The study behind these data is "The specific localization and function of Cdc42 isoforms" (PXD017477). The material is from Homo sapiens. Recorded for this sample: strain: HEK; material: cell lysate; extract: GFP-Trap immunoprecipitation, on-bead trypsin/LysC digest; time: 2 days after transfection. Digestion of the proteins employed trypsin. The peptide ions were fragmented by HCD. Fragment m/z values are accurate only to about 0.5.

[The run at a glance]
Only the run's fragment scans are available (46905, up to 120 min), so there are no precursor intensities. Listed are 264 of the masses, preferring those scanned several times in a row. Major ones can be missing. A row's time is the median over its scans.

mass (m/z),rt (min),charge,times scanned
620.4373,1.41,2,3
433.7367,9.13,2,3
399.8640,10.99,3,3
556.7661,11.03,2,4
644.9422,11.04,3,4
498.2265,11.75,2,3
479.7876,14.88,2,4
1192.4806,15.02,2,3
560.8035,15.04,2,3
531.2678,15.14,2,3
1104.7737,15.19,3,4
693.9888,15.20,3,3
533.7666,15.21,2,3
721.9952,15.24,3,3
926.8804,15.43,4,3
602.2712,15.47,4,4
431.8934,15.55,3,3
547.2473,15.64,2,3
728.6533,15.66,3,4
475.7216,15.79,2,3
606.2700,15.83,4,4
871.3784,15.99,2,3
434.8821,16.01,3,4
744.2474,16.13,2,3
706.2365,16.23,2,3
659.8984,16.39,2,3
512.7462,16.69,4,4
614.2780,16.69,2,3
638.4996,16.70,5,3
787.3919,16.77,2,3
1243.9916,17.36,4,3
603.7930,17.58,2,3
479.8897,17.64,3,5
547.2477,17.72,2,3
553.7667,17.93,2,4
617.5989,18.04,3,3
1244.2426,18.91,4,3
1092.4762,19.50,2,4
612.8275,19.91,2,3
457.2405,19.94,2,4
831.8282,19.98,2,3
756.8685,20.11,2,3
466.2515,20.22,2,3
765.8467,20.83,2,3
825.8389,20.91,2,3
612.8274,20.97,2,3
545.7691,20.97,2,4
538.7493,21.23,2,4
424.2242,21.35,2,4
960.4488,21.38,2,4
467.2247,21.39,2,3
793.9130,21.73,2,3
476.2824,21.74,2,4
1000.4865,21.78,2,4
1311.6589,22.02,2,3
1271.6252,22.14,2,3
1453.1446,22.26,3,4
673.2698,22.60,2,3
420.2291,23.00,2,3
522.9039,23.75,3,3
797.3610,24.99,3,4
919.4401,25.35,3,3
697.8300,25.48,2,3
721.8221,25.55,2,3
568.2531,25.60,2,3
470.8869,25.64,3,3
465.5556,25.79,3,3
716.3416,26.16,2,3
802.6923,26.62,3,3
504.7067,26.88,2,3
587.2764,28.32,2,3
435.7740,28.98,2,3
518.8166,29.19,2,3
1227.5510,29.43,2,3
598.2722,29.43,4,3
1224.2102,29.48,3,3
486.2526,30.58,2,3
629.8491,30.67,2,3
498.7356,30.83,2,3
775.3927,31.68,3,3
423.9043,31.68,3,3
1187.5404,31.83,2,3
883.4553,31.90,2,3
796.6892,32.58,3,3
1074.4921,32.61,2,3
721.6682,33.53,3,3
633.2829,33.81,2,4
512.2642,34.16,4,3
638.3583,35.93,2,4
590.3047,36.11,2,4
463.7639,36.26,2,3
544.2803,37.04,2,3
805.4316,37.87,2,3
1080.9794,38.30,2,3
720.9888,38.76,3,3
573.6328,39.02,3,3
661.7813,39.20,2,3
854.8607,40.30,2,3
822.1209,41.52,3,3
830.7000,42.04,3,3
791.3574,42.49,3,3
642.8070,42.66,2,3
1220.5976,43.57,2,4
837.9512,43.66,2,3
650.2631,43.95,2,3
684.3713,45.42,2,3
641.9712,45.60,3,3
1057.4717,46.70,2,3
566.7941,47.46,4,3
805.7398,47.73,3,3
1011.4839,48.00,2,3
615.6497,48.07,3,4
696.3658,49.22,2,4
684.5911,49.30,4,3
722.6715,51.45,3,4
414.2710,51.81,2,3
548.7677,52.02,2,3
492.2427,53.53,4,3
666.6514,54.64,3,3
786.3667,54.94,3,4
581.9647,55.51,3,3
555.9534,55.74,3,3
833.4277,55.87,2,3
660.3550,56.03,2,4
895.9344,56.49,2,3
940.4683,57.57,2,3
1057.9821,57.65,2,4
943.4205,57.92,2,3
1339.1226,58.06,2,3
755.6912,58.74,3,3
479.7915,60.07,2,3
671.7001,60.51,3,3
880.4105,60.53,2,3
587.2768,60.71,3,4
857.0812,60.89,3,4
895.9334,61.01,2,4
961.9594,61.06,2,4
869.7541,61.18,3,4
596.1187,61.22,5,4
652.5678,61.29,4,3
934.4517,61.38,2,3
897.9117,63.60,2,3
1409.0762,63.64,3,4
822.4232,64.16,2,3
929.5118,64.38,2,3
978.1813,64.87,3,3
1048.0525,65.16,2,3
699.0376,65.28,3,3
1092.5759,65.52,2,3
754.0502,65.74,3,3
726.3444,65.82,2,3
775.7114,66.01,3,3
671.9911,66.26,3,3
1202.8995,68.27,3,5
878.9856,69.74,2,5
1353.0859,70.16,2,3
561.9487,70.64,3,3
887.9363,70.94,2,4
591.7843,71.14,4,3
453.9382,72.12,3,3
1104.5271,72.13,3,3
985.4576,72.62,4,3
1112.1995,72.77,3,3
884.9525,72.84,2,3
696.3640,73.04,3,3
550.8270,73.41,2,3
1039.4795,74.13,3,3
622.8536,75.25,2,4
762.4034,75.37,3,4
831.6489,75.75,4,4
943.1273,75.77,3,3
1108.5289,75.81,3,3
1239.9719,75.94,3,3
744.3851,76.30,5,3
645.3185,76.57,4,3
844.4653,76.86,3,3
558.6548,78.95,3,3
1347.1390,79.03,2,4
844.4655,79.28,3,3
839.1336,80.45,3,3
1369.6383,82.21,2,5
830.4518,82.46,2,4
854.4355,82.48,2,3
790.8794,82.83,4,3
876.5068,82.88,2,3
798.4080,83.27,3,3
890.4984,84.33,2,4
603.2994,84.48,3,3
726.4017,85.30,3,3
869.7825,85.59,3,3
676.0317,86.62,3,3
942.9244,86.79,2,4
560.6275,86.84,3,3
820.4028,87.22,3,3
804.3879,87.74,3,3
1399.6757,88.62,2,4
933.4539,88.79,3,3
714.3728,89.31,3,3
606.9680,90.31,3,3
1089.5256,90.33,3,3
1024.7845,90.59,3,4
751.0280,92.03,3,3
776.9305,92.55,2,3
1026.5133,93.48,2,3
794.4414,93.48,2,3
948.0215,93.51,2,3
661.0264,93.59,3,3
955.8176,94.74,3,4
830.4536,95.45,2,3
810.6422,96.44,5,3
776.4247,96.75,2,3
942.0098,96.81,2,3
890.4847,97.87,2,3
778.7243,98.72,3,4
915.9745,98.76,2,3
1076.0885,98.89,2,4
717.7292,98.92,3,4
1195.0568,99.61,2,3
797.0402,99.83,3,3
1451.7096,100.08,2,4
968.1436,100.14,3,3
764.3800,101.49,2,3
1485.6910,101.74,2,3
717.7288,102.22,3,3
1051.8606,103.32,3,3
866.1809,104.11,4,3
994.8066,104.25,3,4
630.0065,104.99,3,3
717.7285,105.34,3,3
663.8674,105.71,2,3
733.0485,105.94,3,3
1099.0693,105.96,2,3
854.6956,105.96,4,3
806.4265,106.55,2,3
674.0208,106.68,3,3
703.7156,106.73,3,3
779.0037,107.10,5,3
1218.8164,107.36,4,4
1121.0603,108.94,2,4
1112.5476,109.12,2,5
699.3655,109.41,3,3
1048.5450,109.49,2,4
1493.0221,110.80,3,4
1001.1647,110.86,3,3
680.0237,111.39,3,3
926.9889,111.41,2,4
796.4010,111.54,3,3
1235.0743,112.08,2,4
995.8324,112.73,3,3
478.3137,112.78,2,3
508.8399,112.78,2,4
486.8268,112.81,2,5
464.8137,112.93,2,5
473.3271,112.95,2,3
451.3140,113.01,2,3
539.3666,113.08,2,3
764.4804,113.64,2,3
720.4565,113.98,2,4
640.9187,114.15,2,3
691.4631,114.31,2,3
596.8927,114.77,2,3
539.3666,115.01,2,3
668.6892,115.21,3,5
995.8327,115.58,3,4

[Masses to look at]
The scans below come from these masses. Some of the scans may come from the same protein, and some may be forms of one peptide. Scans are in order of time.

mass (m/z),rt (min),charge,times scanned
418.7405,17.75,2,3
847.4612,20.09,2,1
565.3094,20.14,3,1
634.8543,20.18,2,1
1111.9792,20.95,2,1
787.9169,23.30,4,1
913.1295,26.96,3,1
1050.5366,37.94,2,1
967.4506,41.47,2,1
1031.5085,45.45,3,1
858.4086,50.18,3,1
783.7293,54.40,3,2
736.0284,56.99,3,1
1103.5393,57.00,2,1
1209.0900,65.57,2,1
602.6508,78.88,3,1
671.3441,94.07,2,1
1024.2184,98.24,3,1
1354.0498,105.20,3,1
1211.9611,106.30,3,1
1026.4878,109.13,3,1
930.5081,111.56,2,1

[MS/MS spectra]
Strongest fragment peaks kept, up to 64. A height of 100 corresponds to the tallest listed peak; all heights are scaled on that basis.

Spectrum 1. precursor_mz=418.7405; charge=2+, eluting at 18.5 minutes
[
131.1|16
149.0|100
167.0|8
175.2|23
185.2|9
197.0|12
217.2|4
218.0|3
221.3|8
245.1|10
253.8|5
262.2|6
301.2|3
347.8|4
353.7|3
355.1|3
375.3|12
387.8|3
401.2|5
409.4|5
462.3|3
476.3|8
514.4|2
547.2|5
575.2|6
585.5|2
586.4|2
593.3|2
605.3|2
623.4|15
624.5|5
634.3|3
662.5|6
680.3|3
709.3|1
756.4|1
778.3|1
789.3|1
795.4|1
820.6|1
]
Peaks accounted for: 175.2 y1, 623.4 y5, 375.3 y3, 197.0 b2-NH3, 245.1 y2-NH3, 476.3 y4, 262.2 y2, 662.5 b6, 575.2 b5, 624.5 y5 13C, 462.3 b4, 634.3 a6, 605.3 y5-H2O
Plausible peptides:
1) GRFTISR (prob. 0.90)
Source protein: Immunoglobulin heavy variable 3-72 (IGHV3-72, A0A0B4J1Y9) (or a close relative)

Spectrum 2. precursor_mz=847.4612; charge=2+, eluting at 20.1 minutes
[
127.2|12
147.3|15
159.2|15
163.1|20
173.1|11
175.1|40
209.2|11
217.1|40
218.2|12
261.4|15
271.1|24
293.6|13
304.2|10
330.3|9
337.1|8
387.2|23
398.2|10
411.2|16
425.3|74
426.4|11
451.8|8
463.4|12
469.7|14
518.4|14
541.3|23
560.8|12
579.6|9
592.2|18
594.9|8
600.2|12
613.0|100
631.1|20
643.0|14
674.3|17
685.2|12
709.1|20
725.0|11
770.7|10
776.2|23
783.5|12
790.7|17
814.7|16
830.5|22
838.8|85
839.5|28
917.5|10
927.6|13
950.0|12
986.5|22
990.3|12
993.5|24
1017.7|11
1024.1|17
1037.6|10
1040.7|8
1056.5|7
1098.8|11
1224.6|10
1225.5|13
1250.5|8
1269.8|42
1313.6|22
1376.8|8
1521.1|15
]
Peaks accounted for: 838.8 precursor-H2O²⁺, 425.3 y3, 1269.8 b10, 175.1 y1, 387.2 b3, 426.4 y3 13C, 1017.7 b8, 917.5 y7-NH3
Plausible peptides:
1) RTELFLKEHDHLR (prob. 0.85)
Source protein: Golgi SNAP receptor complex member 1 (GOSR1, O95249)

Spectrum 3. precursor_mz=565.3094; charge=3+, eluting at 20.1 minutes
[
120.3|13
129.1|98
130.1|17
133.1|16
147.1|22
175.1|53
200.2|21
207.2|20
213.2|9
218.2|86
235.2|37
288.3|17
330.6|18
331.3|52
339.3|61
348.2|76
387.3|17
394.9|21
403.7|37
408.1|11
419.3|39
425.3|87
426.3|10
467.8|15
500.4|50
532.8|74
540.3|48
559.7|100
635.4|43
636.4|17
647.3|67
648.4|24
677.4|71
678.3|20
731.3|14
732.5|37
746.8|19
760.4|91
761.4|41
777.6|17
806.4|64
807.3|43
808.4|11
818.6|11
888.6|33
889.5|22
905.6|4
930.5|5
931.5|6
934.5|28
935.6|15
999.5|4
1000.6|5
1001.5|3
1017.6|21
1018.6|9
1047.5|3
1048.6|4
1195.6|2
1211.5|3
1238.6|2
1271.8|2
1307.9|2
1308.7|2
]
Same neutral mass as scan 2, in a different charge state and at about the same time. The peaks in common include that scan's b3, b8, y1 and y3.
Peaks accounted for: 559.7 precursor-H2O³⁺, 129.1 a1, 760.4 b6 or b12²⁺, 425.3 y3, 677.4 y5, 647.3 b5, 806.4 y6, 339.3 y5²⁺, 175.1 y1, 500.4 b4, 540.3 y4, 807.3 y6 13C, 635.4 b10²⁺, 403.7 y6²⁺, 888.6 b7, 934.5 y7, 648.4 b5 13C, 889.5 b7 13C, 1017.6 b8, 394.9 y6-H2O²⁺, 678.3 y5 13C, 387.3 b3, 288.3 y2, 467.8 y7²⁺, 935.6 y7 13C, 120.3 imm. F, 426.3 y3 13C, 213.2 y3²⁺, 1018.6 b8 13C, 1000.6 b8-NH3, 999.5 b8-H2O, 1047.5 y8, 1001.5 b8-NH3 13C, 1307.9 y10
Plausible peptides:
1) RTELFLKEHDHLR (prob. 0.99)
Source protein: Golgi SNAP receptor complex member 1 (GOSR1, O95249)

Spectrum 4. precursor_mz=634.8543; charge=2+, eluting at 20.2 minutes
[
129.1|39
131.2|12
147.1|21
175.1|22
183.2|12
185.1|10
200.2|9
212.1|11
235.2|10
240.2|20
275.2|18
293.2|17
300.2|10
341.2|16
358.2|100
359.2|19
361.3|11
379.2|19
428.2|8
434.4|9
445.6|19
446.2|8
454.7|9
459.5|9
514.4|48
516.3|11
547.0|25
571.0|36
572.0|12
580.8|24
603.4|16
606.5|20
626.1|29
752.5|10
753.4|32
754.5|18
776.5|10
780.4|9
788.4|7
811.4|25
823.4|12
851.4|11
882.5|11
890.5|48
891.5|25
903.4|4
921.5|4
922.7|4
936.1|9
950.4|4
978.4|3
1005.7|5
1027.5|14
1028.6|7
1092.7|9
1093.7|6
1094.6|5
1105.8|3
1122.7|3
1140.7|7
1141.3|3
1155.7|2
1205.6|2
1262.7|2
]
Peaks accounted for: 514.4 y8²⁺, 890.5 y7, 571.0 y9²⁺, 753.4 y6, 626.1 precursor-H2O²⁺, 891.5 y7 13C, 175.1 y1, 379.2 b3, 754.5 y6 13C, 1027.5 y8, 516.3 b4, 361.3 b3-H2O, 446.2 y7²⁺, 1140.7 y9, 1028.6 y8 13C, 1094.6 b9, 1122.7 y9-H2O
Plausible peptides:
1) KLHHFFIGNR (prob. 0.99)
Source protein: Inositol 1,4,5-trisphosphate receptor-interacting protein (ITPRIP, Q8IWB1)

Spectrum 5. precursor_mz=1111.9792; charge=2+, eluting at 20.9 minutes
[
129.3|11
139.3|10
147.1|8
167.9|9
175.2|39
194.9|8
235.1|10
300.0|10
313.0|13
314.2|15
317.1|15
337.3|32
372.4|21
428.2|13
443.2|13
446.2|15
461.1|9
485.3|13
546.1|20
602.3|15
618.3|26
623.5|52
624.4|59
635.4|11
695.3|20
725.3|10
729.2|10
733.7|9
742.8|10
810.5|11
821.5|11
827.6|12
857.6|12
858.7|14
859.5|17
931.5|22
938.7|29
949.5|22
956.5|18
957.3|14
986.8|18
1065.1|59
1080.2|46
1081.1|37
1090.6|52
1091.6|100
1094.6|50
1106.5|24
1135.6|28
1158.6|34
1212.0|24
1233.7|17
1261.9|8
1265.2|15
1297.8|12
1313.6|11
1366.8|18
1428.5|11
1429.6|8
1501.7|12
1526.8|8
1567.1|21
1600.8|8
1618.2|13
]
Peaks accounted for: none made
Plausible peptides: not identified

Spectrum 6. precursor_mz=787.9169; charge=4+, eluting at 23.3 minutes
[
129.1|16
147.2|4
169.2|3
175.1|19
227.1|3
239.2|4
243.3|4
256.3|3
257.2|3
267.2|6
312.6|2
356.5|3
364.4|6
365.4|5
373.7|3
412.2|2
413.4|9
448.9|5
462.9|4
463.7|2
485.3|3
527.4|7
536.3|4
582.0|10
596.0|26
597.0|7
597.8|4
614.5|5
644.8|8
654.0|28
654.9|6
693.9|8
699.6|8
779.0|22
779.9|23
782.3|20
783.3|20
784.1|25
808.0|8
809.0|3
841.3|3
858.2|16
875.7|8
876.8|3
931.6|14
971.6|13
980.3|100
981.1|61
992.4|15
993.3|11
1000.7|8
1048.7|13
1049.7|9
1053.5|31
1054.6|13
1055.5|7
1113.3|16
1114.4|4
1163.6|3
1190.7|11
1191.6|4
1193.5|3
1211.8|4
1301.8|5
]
Peaks accounted for: 980.3 y18²⁺, 1053.5 b10, 654.0 y18³⁺, 596.0 b11²⁺, 783.3 precursor-H2O⁴⁺, 175.1 y1, 1113.3 y20²⁺, 858.2 y16²⁺, 992.4 b28³⁺, 931.6 y17²⁺, 1054.6 b10 13C, 1048.7 y19²⁺, 1190.7 b11, 413.4 b8²⁺, 239.2 b2-NH3, 1191.6 b11 13C, 462.9 b9²⁺, 256.3 b2, 412.2 b4
Plausible peptides:
1) VRGVAMNPVEHPFGGGNHQHIGKPSTIRR (prob. 0.99)
Source protein: Large ribosomal subunit protein uL2 (RPL8, P62917)

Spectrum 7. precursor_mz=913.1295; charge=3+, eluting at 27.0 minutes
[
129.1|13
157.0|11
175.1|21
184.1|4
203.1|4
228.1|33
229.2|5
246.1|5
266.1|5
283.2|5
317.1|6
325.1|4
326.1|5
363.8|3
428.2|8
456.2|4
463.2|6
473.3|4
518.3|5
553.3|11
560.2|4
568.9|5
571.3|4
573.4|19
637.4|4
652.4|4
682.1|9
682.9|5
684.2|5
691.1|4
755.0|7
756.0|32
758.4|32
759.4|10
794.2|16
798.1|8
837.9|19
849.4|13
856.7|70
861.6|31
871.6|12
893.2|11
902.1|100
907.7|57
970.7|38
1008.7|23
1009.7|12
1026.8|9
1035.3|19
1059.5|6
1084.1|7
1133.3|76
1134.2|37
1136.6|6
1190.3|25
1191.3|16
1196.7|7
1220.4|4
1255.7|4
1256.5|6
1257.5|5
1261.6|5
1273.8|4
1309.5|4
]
Peaks accounted for: 902.1 y17²⁺, 1133.3 y21²⁺, 856.7 b17-H2O²⁺, 970.7 y18²⁺, 228.1 b3, 758.4 y7, 756.0 y21³⁺, 1190.3 y22²⁺, 1008.7 y9, 175.1 y1, 573.4 y5, 837.9 y23³⁺, 1035.3 y19²⁺, 794.2 y22³⁺, 129.1 a2, 871.6 y8, 1009.7 y9 13C, 157.0 b2, 893.2 y17-H2O²⁺, 553.3 b6-NH3, 759.4 y7 13C, 1136.6 y10, 456.2 b5-NH3, 652.4 b7-NH3, 637.4 y11²⁺, 473.3 b5, 1273.8 y11
Plausible peptides:
1) GVAMNPVEHPFGGGNHQHIGKPSTIR (prob. 0.99)
Source protein: Large ribosomal subunit protein uL2 (RPL8, P62917)

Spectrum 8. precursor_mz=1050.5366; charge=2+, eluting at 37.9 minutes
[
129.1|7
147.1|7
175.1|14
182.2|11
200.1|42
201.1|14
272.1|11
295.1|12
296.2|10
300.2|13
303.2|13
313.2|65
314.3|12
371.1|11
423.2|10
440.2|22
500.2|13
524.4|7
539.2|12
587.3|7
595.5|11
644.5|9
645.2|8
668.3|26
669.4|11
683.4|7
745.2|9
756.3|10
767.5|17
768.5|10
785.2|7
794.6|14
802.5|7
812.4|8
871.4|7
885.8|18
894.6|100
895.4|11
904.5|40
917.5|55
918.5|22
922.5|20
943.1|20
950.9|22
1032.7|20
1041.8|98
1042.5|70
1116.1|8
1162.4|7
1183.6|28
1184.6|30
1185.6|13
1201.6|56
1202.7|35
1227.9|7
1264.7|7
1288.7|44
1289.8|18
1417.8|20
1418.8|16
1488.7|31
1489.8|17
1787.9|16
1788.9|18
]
Peaks accounted for: 894.6 y16²⁺, 1041.8 precursor-H2O²⁺, 1042.5 precursor-NH3²⁺, 313.2 b3, 1201.6 y10, 1288.7 y11, 200.1 b2, 904.5 y7, 1202.7 y10 13C, 1488.7 y13, 1184.6 y10-NH3, 1183.6 y10-H2O, 668.3 y5, 440.2 y3, 950.9 y17²⁺, 1417.8 y12, 1289.8 y11 13C, 1788.9 y16 13C, 1489.8 y13 13C, 767.5 y6, 1787.9 y16, 1418.8 y12 13C, 175.1 y1, 794.6 y14²⁺, 303.2 y2, 1185.6 y10-NH3 13C, 295.1 b3-H2O, 539.2 y4, 669.4 y5 13C, 182.2 b2-H2O, 768.5 y6 13C, 423.2 y3-NH3, 812.4 b8, 683.4 b7, 871.4 a9
Plausible peptides:
1) QALPCVAESPTVHVEVHQR (prob. 0.90)
Source protein: Pachytene checkpoint protein 2 homolog (TRIP13, Q15645)

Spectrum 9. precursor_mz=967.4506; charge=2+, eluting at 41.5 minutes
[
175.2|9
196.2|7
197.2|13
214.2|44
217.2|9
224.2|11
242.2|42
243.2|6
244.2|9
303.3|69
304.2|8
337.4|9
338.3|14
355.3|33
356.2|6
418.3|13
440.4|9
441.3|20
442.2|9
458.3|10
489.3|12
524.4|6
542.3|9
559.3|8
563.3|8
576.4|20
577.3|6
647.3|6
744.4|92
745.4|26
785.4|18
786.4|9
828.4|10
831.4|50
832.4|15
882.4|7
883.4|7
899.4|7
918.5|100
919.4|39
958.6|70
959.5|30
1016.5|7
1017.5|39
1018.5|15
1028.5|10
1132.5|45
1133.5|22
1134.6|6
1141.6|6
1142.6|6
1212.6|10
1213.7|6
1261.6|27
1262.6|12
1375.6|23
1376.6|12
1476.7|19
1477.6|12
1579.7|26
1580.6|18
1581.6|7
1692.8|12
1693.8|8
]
Peaks accounted for: 918.5 y9, 744.4 y7, 958.6 precursor-H2O²⁺, 303.3 y2, 831.4 y8, 1132.5 y11, 214.2 a2, 242.2 b2, 919.4 y9 13C, 1017.5 y10, 355.3 b3, 1261.6 y12, 745.4 y7 13C, 1579.7 y15, 1375.6 y13, 1133.5 y11 13C, 576.4 y5, 441.3 b4-NH3, 1476.7 y14, 785.4 b7-NH3, 1580.6 y15 13C, 832.4 y8 13C, 1018.5 y10 13C, 338.3 b3-NH3, 418.3 y3, 489.3 y4, 1262.6 y12 13C, 1477.6 y14 13C, 1692.8 y16, 1376.6 y13 13C, 224.2 b2-H2O, 458.3 b4, 542.3 b5-NH3, 440.4 b4-H2O, 175.2 y1, 786.4 b7-NH3 13C, 1693.8 y16 13C, 559.3 b5, 899.4 b8-H2O, 1016.5 b9, 577.3 y5 13C, 647.3 y6, 356.2 b3 13C
Plausible peptides:
1) QLLCTNEDVSSPASADQR (prob. 0.90)
Source protein: Sideroflexin-4 (SFXN4, Q6P4A7)

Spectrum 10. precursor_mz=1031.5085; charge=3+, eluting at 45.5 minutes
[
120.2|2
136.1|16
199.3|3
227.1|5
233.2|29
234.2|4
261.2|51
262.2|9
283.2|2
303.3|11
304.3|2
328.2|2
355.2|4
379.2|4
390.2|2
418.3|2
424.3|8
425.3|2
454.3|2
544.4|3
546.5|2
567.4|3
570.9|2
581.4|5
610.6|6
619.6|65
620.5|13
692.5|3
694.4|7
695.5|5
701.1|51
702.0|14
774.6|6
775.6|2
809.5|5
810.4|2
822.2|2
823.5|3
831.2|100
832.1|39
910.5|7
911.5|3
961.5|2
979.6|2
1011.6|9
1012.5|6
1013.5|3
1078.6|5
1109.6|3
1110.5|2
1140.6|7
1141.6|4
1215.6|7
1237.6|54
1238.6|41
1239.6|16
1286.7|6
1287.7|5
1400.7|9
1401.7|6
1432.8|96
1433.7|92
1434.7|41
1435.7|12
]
Peaks accounted for: none made
Plausible peptides: none found

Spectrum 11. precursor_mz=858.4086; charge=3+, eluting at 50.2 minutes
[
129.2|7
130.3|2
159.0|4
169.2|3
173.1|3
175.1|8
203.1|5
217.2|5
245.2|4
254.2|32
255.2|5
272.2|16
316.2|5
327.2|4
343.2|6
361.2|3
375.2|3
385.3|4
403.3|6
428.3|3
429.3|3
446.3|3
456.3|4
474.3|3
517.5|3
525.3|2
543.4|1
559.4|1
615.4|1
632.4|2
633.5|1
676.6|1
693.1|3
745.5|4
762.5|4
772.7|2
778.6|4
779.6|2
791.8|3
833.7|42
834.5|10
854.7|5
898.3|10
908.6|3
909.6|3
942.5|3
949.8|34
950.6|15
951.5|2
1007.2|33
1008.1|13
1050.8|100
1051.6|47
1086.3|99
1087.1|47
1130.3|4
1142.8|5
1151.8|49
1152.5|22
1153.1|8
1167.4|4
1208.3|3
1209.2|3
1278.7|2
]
Peaks accounted for: 1050.8 y19²⁺, 1086.3 y20²⁺, 1151.8 y21²⁺, 833.7 y15²⁺, 949.8 y17²⁺, 1007.2 y18²⁺, 254.2 b3-H2O, 272.2 b3, 898.3 y16²⁺, 175.1 y1, 403.3 b4, 456.3 b5-H2O, 385.3 b4-H2O, 159.0 b2, 908.6 b9, 474.3 b5, 375.2 a4, 693.1 y12²⁺, 1208.3 y22²⁺, 942.5 y8, 615.4 y5
Plausible peptides:
1) ASIMASDCEPALNQAEGRNPTLER (prob. 0.90)
Source protein: Neurochondrin (NCDN, Q9UBB6)

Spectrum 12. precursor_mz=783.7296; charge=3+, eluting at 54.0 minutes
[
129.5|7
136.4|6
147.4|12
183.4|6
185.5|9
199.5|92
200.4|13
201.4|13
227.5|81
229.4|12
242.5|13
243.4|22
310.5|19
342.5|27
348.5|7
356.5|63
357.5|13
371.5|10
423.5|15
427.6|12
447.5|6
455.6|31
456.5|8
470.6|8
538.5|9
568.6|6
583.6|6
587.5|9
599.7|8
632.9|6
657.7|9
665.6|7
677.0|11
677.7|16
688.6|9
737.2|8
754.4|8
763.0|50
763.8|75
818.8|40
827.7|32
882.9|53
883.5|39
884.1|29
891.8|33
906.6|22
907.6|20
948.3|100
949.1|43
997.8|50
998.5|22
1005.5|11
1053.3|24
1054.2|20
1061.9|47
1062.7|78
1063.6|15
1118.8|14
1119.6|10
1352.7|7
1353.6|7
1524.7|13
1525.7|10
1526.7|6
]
Peaks accounted for: none made
Plausible peptides: no reliable match

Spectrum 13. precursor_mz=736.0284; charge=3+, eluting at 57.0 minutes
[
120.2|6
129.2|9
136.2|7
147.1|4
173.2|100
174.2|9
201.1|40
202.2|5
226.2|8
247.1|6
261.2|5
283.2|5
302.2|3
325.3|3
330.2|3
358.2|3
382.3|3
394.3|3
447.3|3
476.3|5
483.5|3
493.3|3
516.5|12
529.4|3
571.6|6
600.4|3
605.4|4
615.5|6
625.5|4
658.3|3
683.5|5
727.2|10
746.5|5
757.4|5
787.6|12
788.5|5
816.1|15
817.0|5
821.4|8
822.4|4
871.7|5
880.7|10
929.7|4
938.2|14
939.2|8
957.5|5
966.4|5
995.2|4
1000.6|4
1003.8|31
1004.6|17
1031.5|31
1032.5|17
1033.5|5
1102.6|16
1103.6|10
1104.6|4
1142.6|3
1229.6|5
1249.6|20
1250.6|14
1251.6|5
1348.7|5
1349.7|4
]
Peaks accounted for: 173.2 a2, 201.1 b2, 1003.8 y18²⁺, 1031.5 y9, 1249.6 y11, 1032.5 y9 13C, 1102.6 y10, 816.1 y15²⁺, 938.2 y17²⁺, 1250.6 y11 13C, 516.5 y9²⁺, 787.6 y14²⁺, 1103.6 y10 13C, 880.7 y16²⁺, 129.2 y1-H2O, 821.4 y7, 476.3 y4, 1348.7 y12, 957.5 b9, 261.2 y2, 1349.7 y12 13C, 147.1 y1, 822.4 y7 13C, 605.4 y5, 447.3 b4
Plausible peptides:
1) TVMDEGPQVFAPLSEESKNK (prob. 0.99)
Source protein: Centromere/kinetochore protein zw10 homolog (ZW10, O43264)

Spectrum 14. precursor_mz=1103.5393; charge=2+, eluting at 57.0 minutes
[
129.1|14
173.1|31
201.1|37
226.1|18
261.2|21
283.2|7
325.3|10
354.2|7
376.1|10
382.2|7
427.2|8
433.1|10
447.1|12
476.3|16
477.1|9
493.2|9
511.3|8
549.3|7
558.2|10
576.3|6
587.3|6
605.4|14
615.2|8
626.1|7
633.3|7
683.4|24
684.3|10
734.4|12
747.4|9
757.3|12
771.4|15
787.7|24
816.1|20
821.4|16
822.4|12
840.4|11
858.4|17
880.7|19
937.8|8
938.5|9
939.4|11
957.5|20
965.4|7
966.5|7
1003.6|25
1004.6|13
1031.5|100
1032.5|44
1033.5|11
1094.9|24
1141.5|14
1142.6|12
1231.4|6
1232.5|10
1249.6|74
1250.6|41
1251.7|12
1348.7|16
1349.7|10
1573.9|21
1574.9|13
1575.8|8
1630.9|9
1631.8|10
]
Same neutral mass as scan 13, in a different charge state and at about the same time. The peaks in common include scan 13's y9, y11, y12, y14²⁺, y15²⁺, y16²⁺, y17²⁺ and y18²⁺.
Peaks accounted for: 1031.5 y9, 1249.6 y11, 1032.5 y9 13C, 1250.6 y11 13C, 201.1 b2, 173.1 a2, 1003.6 y18²⁺, 787.7 y14²⁺, 1094.9 precursor-H2O²⁺, 261.2 y2, 1573.9 y14, 957.5 b9, 816.1 y15²⁺, 880.7 y16²⁺, 858.4 b8, 1348.7 y12, 476.3 y4, 821.4 y7, 605.4 y5, 129.1 y1-H2O, 1574.9 y14 13C, 447.1 b4, 734.4 y6, 840.4 b8-H2O, 939.4 b9-H2O, 558.2 b5-H2O, 1631.8 y15 13C, 1349.7 y12 13C, 1232.5 y11-NH3, 1630.9 y15, 615.2 b6-H2O, 937.8 y17²⁺, 633.3 b6, 576.3 b5, 587.3 y5-H2O
Plausible peptides:
1) TVMDEGPQVFAPLSEESKNK (prob. 0.99)
Source protein: Centromere/kinetochore protein zw10 homolog (ZW10, O43264)

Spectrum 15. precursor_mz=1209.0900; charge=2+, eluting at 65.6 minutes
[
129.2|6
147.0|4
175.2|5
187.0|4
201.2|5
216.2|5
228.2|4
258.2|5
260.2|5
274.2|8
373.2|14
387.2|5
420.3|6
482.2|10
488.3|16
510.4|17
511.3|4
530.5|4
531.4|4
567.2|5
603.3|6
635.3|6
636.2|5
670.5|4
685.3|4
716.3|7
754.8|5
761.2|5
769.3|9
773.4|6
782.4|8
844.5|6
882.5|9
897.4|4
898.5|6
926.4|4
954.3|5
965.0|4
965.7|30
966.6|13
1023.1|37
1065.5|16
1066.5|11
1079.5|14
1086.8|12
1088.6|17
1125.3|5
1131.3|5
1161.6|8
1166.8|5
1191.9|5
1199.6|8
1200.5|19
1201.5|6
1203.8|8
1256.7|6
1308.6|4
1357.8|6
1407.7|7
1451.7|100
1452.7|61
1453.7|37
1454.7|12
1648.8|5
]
Peaks accounted for: 1023.1 y18²⁺ or b19²⁺, 965.7 b18²⁺, 510.4 b5, 488.3 y4, 373.2 y3 or b4, 1079.5 b20²⁺, 482.2 a5, 882.5 b9, 769.3 b8, 274.2 b3, 1161.6 y10, 716.3 y6, 1407.7 y12, 603.3 y5, 1357.8 b13, 129.2 y1-H2O, 1256.7 b12, 844.5 y7, 175.2 b2, 260.2 y2, 1648.8 y14, 567.2 b6, 511.3 b5 13C
Plausible peptides:
1) ACVVHGSDLKDMTSEQLDDILK (prob. 0.90)
Source protein: Sodium/potassium-transporting ATPase subunit alpha-1 (ATP1A1, P05023)

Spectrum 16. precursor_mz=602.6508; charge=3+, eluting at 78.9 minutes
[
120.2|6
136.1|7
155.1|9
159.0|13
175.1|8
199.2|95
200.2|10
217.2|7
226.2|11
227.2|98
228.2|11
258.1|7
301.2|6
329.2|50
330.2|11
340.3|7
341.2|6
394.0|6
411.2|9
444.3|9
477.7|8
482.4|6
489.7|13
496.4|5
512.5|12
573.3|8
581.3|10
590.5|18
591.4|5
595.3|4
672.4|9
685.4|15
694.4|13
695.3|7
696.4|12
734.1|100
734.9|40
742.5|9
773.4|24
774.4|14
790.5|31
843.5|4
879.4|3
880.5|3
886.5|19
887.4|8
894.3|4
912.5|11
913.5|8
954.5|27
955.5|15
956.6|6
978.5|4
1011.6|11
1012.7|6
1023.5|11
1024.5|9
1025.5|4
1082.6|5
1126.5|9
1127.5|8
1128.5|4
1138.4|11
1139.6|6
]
Peaks accounted for: 734.1 y13²⁺, 227.2 b2, 199.2 a2, 329.2 y3, 790.5 y14²⁺, 773.4 y7, 886.5 y8, 685.4 y12²⁺, 774.4 y7 13C, 159.0 imm. W, 489.7 y13³⁺, 512.5 y9²⁺, 1023.5 y9, 672.4 y6, 444.3 y4, 1024.5 y9 13C, 1126.5 y10, 175.1 y1, 1127.5 y10 13C, 887.4 y8 13C, 573.3 y5, 340.3 b3
Plausible peptides:
1) LLLPGWCHLTVEDGPR (prob. 0.90)
Source protein: Neurochondrin (NCDN, Q9UBB6)

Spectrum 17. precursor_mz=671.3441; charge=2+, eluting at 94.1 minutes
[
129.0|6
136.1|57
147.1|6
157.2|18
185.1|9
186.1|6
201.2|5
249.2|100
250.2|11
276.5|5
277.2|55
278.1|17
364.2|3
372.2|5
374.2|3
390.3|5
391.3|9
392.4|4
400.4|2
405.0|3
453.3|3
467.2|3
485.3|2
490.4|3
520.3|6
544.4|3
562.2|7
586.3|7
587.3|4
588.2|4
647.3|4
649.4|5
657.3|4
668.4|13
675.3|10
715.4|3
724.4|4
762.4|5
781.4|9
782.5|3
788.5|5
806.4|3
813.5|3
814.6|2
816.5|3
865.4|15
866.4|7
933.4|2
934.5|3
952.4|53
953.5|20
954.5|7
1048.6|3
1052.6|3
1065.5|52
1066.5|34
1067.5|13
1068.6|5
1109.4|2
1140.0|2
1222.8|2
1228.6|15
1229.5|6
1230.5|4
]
Peaks accounted for: 249.2 a2, 136.1 imm. Y, 277.2 b2, 952.4 y8, 1065.5 y9, 1066.5 y9 13C, 953.5 y8 13C, 278.1 y2, 1228.6 y10, 865.4 y7, 675.3 b6-H2O, 391.3 y3, 562.2 b5-H2O, 866.4 y7 13C, 147.1 y1, 1229.5 y10 13C, 520.3 y4, 390.3 b3, 762.4 y6, 372.2 b3-H2O, 649.4 y5, 374.2 y3-NH3, 933.4 b8-H2O
Plausible peptides:
1) IYLSCLEELMK (prob. 0.90)
Source protein: Pachytene checkpoint protein 2 homolog (TRIP13, Q15645)

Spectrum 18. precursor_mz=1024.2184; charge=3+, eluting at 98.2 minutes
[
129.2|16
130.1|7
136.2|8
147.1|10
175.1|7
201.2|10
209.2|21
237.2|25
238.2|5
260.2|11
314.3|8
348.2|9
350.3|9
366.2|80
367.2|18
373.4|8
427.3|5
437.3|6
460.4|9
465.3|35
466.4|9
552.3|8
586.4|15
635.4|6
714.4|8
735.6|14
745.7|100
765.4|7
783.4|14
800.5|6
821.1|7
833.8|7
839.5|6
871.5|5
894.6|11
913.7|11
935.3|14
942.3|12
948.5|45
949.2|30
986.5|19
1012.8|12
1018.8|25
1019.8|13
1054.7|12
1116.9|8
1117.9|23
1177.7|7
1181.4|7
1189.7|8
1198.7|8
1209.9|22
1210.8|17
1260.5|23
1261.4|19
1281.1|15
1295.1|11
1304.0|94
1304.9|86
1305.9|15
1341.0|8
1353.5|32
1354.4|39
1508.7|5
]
Peaks accounted for: 1304.0 y23²⁺, 366.2 b3, 948.5 y25³⁺, 465.3 b4, 1353.5 y24²⁺, 1260.5 y22²⁺, 1209.9 y21²⁺, 986.5 b9, 367.2 b3 13C, 129.2 y1-H2O, 586.4 y15³⁺, 935.3 y16²⁺, 260.2 y2, 147.1 y1, 201.2 a2, 460.4 y4, 466.4 b4 13C, 348.2 b3-H2O, 552.3 b5, 1341.0 b24-H2O²⁺, 373.4 y3, 1116.9 y19²⁺, 1181.4 y20²⁺, 833.8 b22³⁺, 839.5 b8, 437.3 a4, 800.5 b21³⁺, 635.4 b6-H2O, 871.5 b23³⁺
Plausible peptides:
1) DLHVSTGEFTDLKQQLERDSVVLSLLK (prob. 0.90)
Source protein: Centromere/kinetochore protein zw10 homolog (ZW10, O43264)

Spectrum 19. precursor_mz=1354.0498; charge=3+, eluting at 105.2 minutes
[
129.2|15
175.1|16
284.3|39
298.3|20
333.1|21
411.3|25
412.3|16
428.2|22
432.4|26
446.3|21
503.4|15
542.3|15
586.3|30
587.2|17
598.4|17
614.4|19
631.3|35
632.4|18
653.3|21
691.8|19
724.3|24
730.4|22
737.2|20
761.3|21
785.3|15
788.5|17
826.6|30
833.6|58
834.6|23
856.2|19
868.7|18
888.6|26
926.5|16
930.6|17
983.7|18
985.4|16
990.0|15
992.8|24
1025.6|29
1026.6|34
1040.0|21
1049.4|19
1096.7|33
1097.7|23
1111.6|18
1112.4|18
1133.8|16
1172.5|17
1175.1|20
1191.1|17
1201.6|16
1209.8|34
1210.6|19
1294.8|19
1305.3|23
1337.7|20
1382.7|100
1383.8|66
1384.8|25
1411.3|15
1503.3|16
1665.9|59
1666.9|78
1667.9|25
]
Peaks accounted for: 1382.7 y13, 1383.8 y13 13C, 1665.9 y15, 833.6 y15²⁺, 631.3 y6, 1209.8 b13, 1096.7 b12, 826.6 b17²⁺, 1025.6 b11, 432.4 y4, 411.3 b5-NH3, 724.3 b8, 992.8 b20²⁺, 1097.7 b12 13C, 730.4 y7, 428.2 b5, 1040.0 b21-H2O²⁺, 653.3 b7, 1337.7 b14, 1210.6 b13 13C, 1049.4 b21²⁺, 691.8 y13²⁺, 614.4 y6-NH3, 983.7 b20-H2O²⁺, 632.4 y6 13C, 1172.5 y11, 503.4 y5, 129.2 b3²⁺ or y1-H2O
Plausible peptides:
1) KGAGNPQASTLALQSNITQCLLGQPWPLNEAQVQASVVK (prob. 0.90)
Source protein: Treacle protein (TCOF1, Q13428)

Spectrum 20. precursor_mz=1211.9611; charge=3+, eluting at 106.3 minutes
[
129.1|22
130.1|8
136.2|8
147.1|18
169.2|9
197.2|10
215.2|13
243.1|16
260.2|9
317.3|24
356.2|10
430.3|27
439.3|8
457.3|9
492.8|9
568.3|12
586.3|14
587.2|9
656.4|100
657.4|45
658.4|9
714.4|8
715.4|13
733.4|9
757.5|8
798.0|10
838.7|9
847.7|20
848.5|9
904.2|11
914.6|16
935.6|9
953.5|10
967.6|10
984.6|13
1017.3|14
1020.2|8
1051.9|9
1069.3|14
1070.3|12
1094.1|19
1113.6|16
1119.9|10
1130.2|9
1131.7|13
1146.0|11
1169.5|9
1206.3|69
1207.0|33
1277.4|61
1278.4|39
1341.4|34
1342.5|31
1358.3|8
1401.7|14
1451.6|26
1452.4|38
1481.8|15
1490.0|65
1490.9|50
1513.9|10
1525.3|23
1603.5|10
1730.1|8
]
Peaks accounted for: 656.4 y6, 1206.3 precursor-H2O³⁺, 1490.0 b28²⁺, 1277.4 y25²⁺, 657.4 y6 13C, 1341.4 y26²⁺, 430.3 y4, 1451.6 y28²⁺, 317.3 y3, 129.1 y1-H2O, 847.7 b15²⁺, 147.1 y1, 914.6 y18²⁺, 243.1 b2, 1113.6 y10, 586.3 b5, 1069.3 y21²⁺, 984.6 y9, 715.4 b6-H2O, 215.2 a2, 568.3 b5-H2O, 904.2 b16²⁺, 798.0 b14²⁺, 953.5 b8 or b17²⁺, 356.2 b3, 1513.9 y14, 733.4 b6, 260.2 y2, 457.3 b4, 492.8 y9²⁺, 439.3 b4-H2O, 136.2 imm. Y, 757.5 y14²⁺
Plausible peptides:
1) ELLTEFGYKGEETPVIVGSALCALEGRDPELGLK (prob. 0.90)
Source protein: Elongation factor Tu, mitochondrial (TUFM, P49411)

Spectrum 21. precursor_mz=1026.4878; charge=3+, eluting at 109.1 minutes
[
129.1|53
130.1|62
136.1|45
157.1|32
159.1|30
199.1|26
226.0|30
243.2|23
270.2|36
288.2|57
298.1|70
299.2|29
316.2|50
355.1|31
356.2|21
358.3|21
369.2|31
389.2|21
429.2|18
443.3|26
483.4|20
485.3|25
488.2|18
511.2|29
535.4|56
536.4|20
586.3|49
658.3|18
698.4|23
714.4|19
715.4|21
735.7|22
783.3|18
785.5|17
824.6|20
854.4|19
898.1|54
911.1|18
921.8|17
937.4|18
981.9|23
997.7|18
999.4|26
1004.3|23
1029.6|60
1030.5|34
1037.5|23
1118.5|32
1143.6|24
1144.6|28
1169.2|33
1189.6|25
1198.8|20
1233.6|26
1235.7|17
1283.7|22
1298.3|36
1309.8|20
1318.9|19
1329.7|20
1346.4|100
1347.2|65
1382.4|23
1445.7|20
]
Peaks accounted for: 1346.4 y24²⁺, 298.1 b2-H2O, 1029.6 y8, 288.2 a2, 535.4 y4, 898.1 y24³⁺, 129.1 y1-H2O, 316.2 b2, 136.1 imm. Y, 1030.5 y8 13C, 1169.2 y20²⁺, 369.2 b3-H2O, 159.1 imm. W, 1233.6 y21²⁺, 1143.6 y9, 698.4 y5, 536.4 y4 13C, 1329.7 y10, 824.6 y13²⁺, 658.3 b13²⁺, 921.8 y25³⁺, 785.5 y6
Plausible peptides:
1) EWAPGAEGVFLTGDFNGWNPFSYPYKK (prob. 0.90)
Source protein: 1,4-alpha-glucan-branching enzyme (GBE1, Q04446)

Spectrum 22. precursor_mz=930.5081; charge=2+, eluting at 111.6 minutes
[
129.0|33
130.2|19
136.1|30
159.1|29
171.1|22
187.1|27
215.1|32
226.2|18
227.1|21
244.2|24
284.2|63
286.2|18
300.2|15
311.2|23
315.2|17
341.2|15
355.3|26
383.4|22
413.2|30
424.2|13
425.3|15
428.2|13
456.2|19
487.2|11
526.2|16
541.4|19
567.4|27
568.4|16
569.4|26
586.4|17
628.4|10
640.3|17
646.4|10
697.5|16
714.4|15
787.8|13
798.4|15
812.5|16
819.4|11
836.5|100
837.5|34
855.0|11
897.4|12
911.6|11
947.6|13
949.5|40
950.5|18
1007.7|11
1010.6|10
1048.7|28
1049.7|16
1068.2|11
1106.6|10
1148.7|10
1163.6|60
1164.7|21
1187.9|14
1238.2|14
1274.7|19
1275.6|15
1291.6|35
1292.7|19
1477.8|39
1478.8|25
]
Peaks accounted for: 836.5 y7, 284.2 b3, 1163.6 y10, 949.5 y8, 1477.8 y12, 1291.6 y11, 837.5 y7 13C, 129.0 y1-H2O, 136.1 imm. Y, 413.2 y3, 159.1 imm. W, 1048.7 y9, 355.3 a4, 569.4 b5, 1478.8 y12 13C, 383.4 b4, 171.1 b2, 1164.7 y10 13C, 1274.7 y11-NH3, 541.4 a5, 1292.7 y11 13C, 950.5 y8 13C, 640.3 y5, 697.5 b6, 812.5 b7, 526.2 y4, 1049.7 y9 13C, 1275.6 y11-NH3 13C, 911.6 b8, 819.4 y7-NH3, 1007.7 b9-NH3, 646.4 y11²⁺
Plausible peptides:
1) LGIVWQDVLPVNIYCK (prob. 0.90)
Source protein: Centromere/kinetochore protein zw10 homolog (ZW10, O43264)

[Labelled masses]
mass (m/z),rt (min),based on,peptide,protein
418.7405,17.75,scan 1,GRFTISR,IGHV3-72 (or a close relative)
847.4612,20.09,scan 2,RTELFLKEHDHLR,GOSR1
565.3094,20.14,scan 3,RTELFLKEHDHLR,GOSR1
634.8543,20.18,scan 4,KLHHFFIGNR,ITPRIP
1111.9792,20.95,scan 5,unlabelled,-
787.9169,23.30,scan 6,VRGVAMNPVEHPFGGGNHQHIGKPSTIRR,RPL8
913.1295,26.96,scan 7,GVAMNPVEHPFGGGNHQHIGKPSTIR,RPL8
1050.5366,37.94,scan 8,QALPCVAESPTVHVEVHQR,TRIP13
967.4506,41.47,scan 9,QLLCTNEDVSSPASADQR,SFXN4
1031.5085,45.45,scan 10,unlabelled,-
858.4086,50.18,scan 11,ASIMASDCEPALNQAEGRNPTLER,NCDN
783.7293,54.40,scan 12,unlabelled,-
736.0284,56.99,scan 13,TVMDEGPQVFAPLSEESKNK,ZW10
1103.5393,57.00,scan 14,TVMDEGPQVFAPLSEESKNK,ZW10
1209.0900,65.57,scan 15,ACVVHGSDLKDMTSEQLDDILK,ATP1A1
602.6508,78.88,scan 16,LLLPGWCHLTVEDGPR,NCDN
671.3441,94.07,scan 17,IYLSCLEELMK,TRIP13
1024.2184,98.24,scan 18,DLHVSTGEFTDLKQQLERDSVVLSLLK,ZW10
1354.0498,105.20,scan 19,KGAGNPQASTLALQSNITQCLLGQPWPLNEAQVQASVVK,TCOF1
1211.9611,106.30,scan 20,ELLTEFGYKGEETPVIVGSALCALEGRDPELGLK,TUFM
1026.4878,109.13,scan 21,EWAPGAEGVFLTGDFNGWNPFSYPYKK,GBE1
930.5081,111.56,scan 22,LGIVWQDVLPVNIYCK,ZW10

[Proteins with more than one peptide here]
- Scans 6 and 7: 2 peptides of Large ribosomal subunit protein uL2 (RPL8, P62917). These scans cover residues 199-227 of its 257 residues.
- Scans 8 and 17: 2 peptides of Pachytene checkpoint protein 2 homolog (TRIP13, Q15645). These scans cover residues 10-28 and 330-340 of its 432 residues.
- Scans 11 and 16: 2 peptides of Neurochondrin (NCDN, Q9UBB6). These scans cover residues 15-38 and 463-478 of its 729 residues.
- Scans 13, 14, 18 and 22: 3 peptides of Centromere/kinetochore protein zw10 homolog (ZW10, O43264). These scans cover residues 84-110, 636-651 and 688-707 of its 779 residues.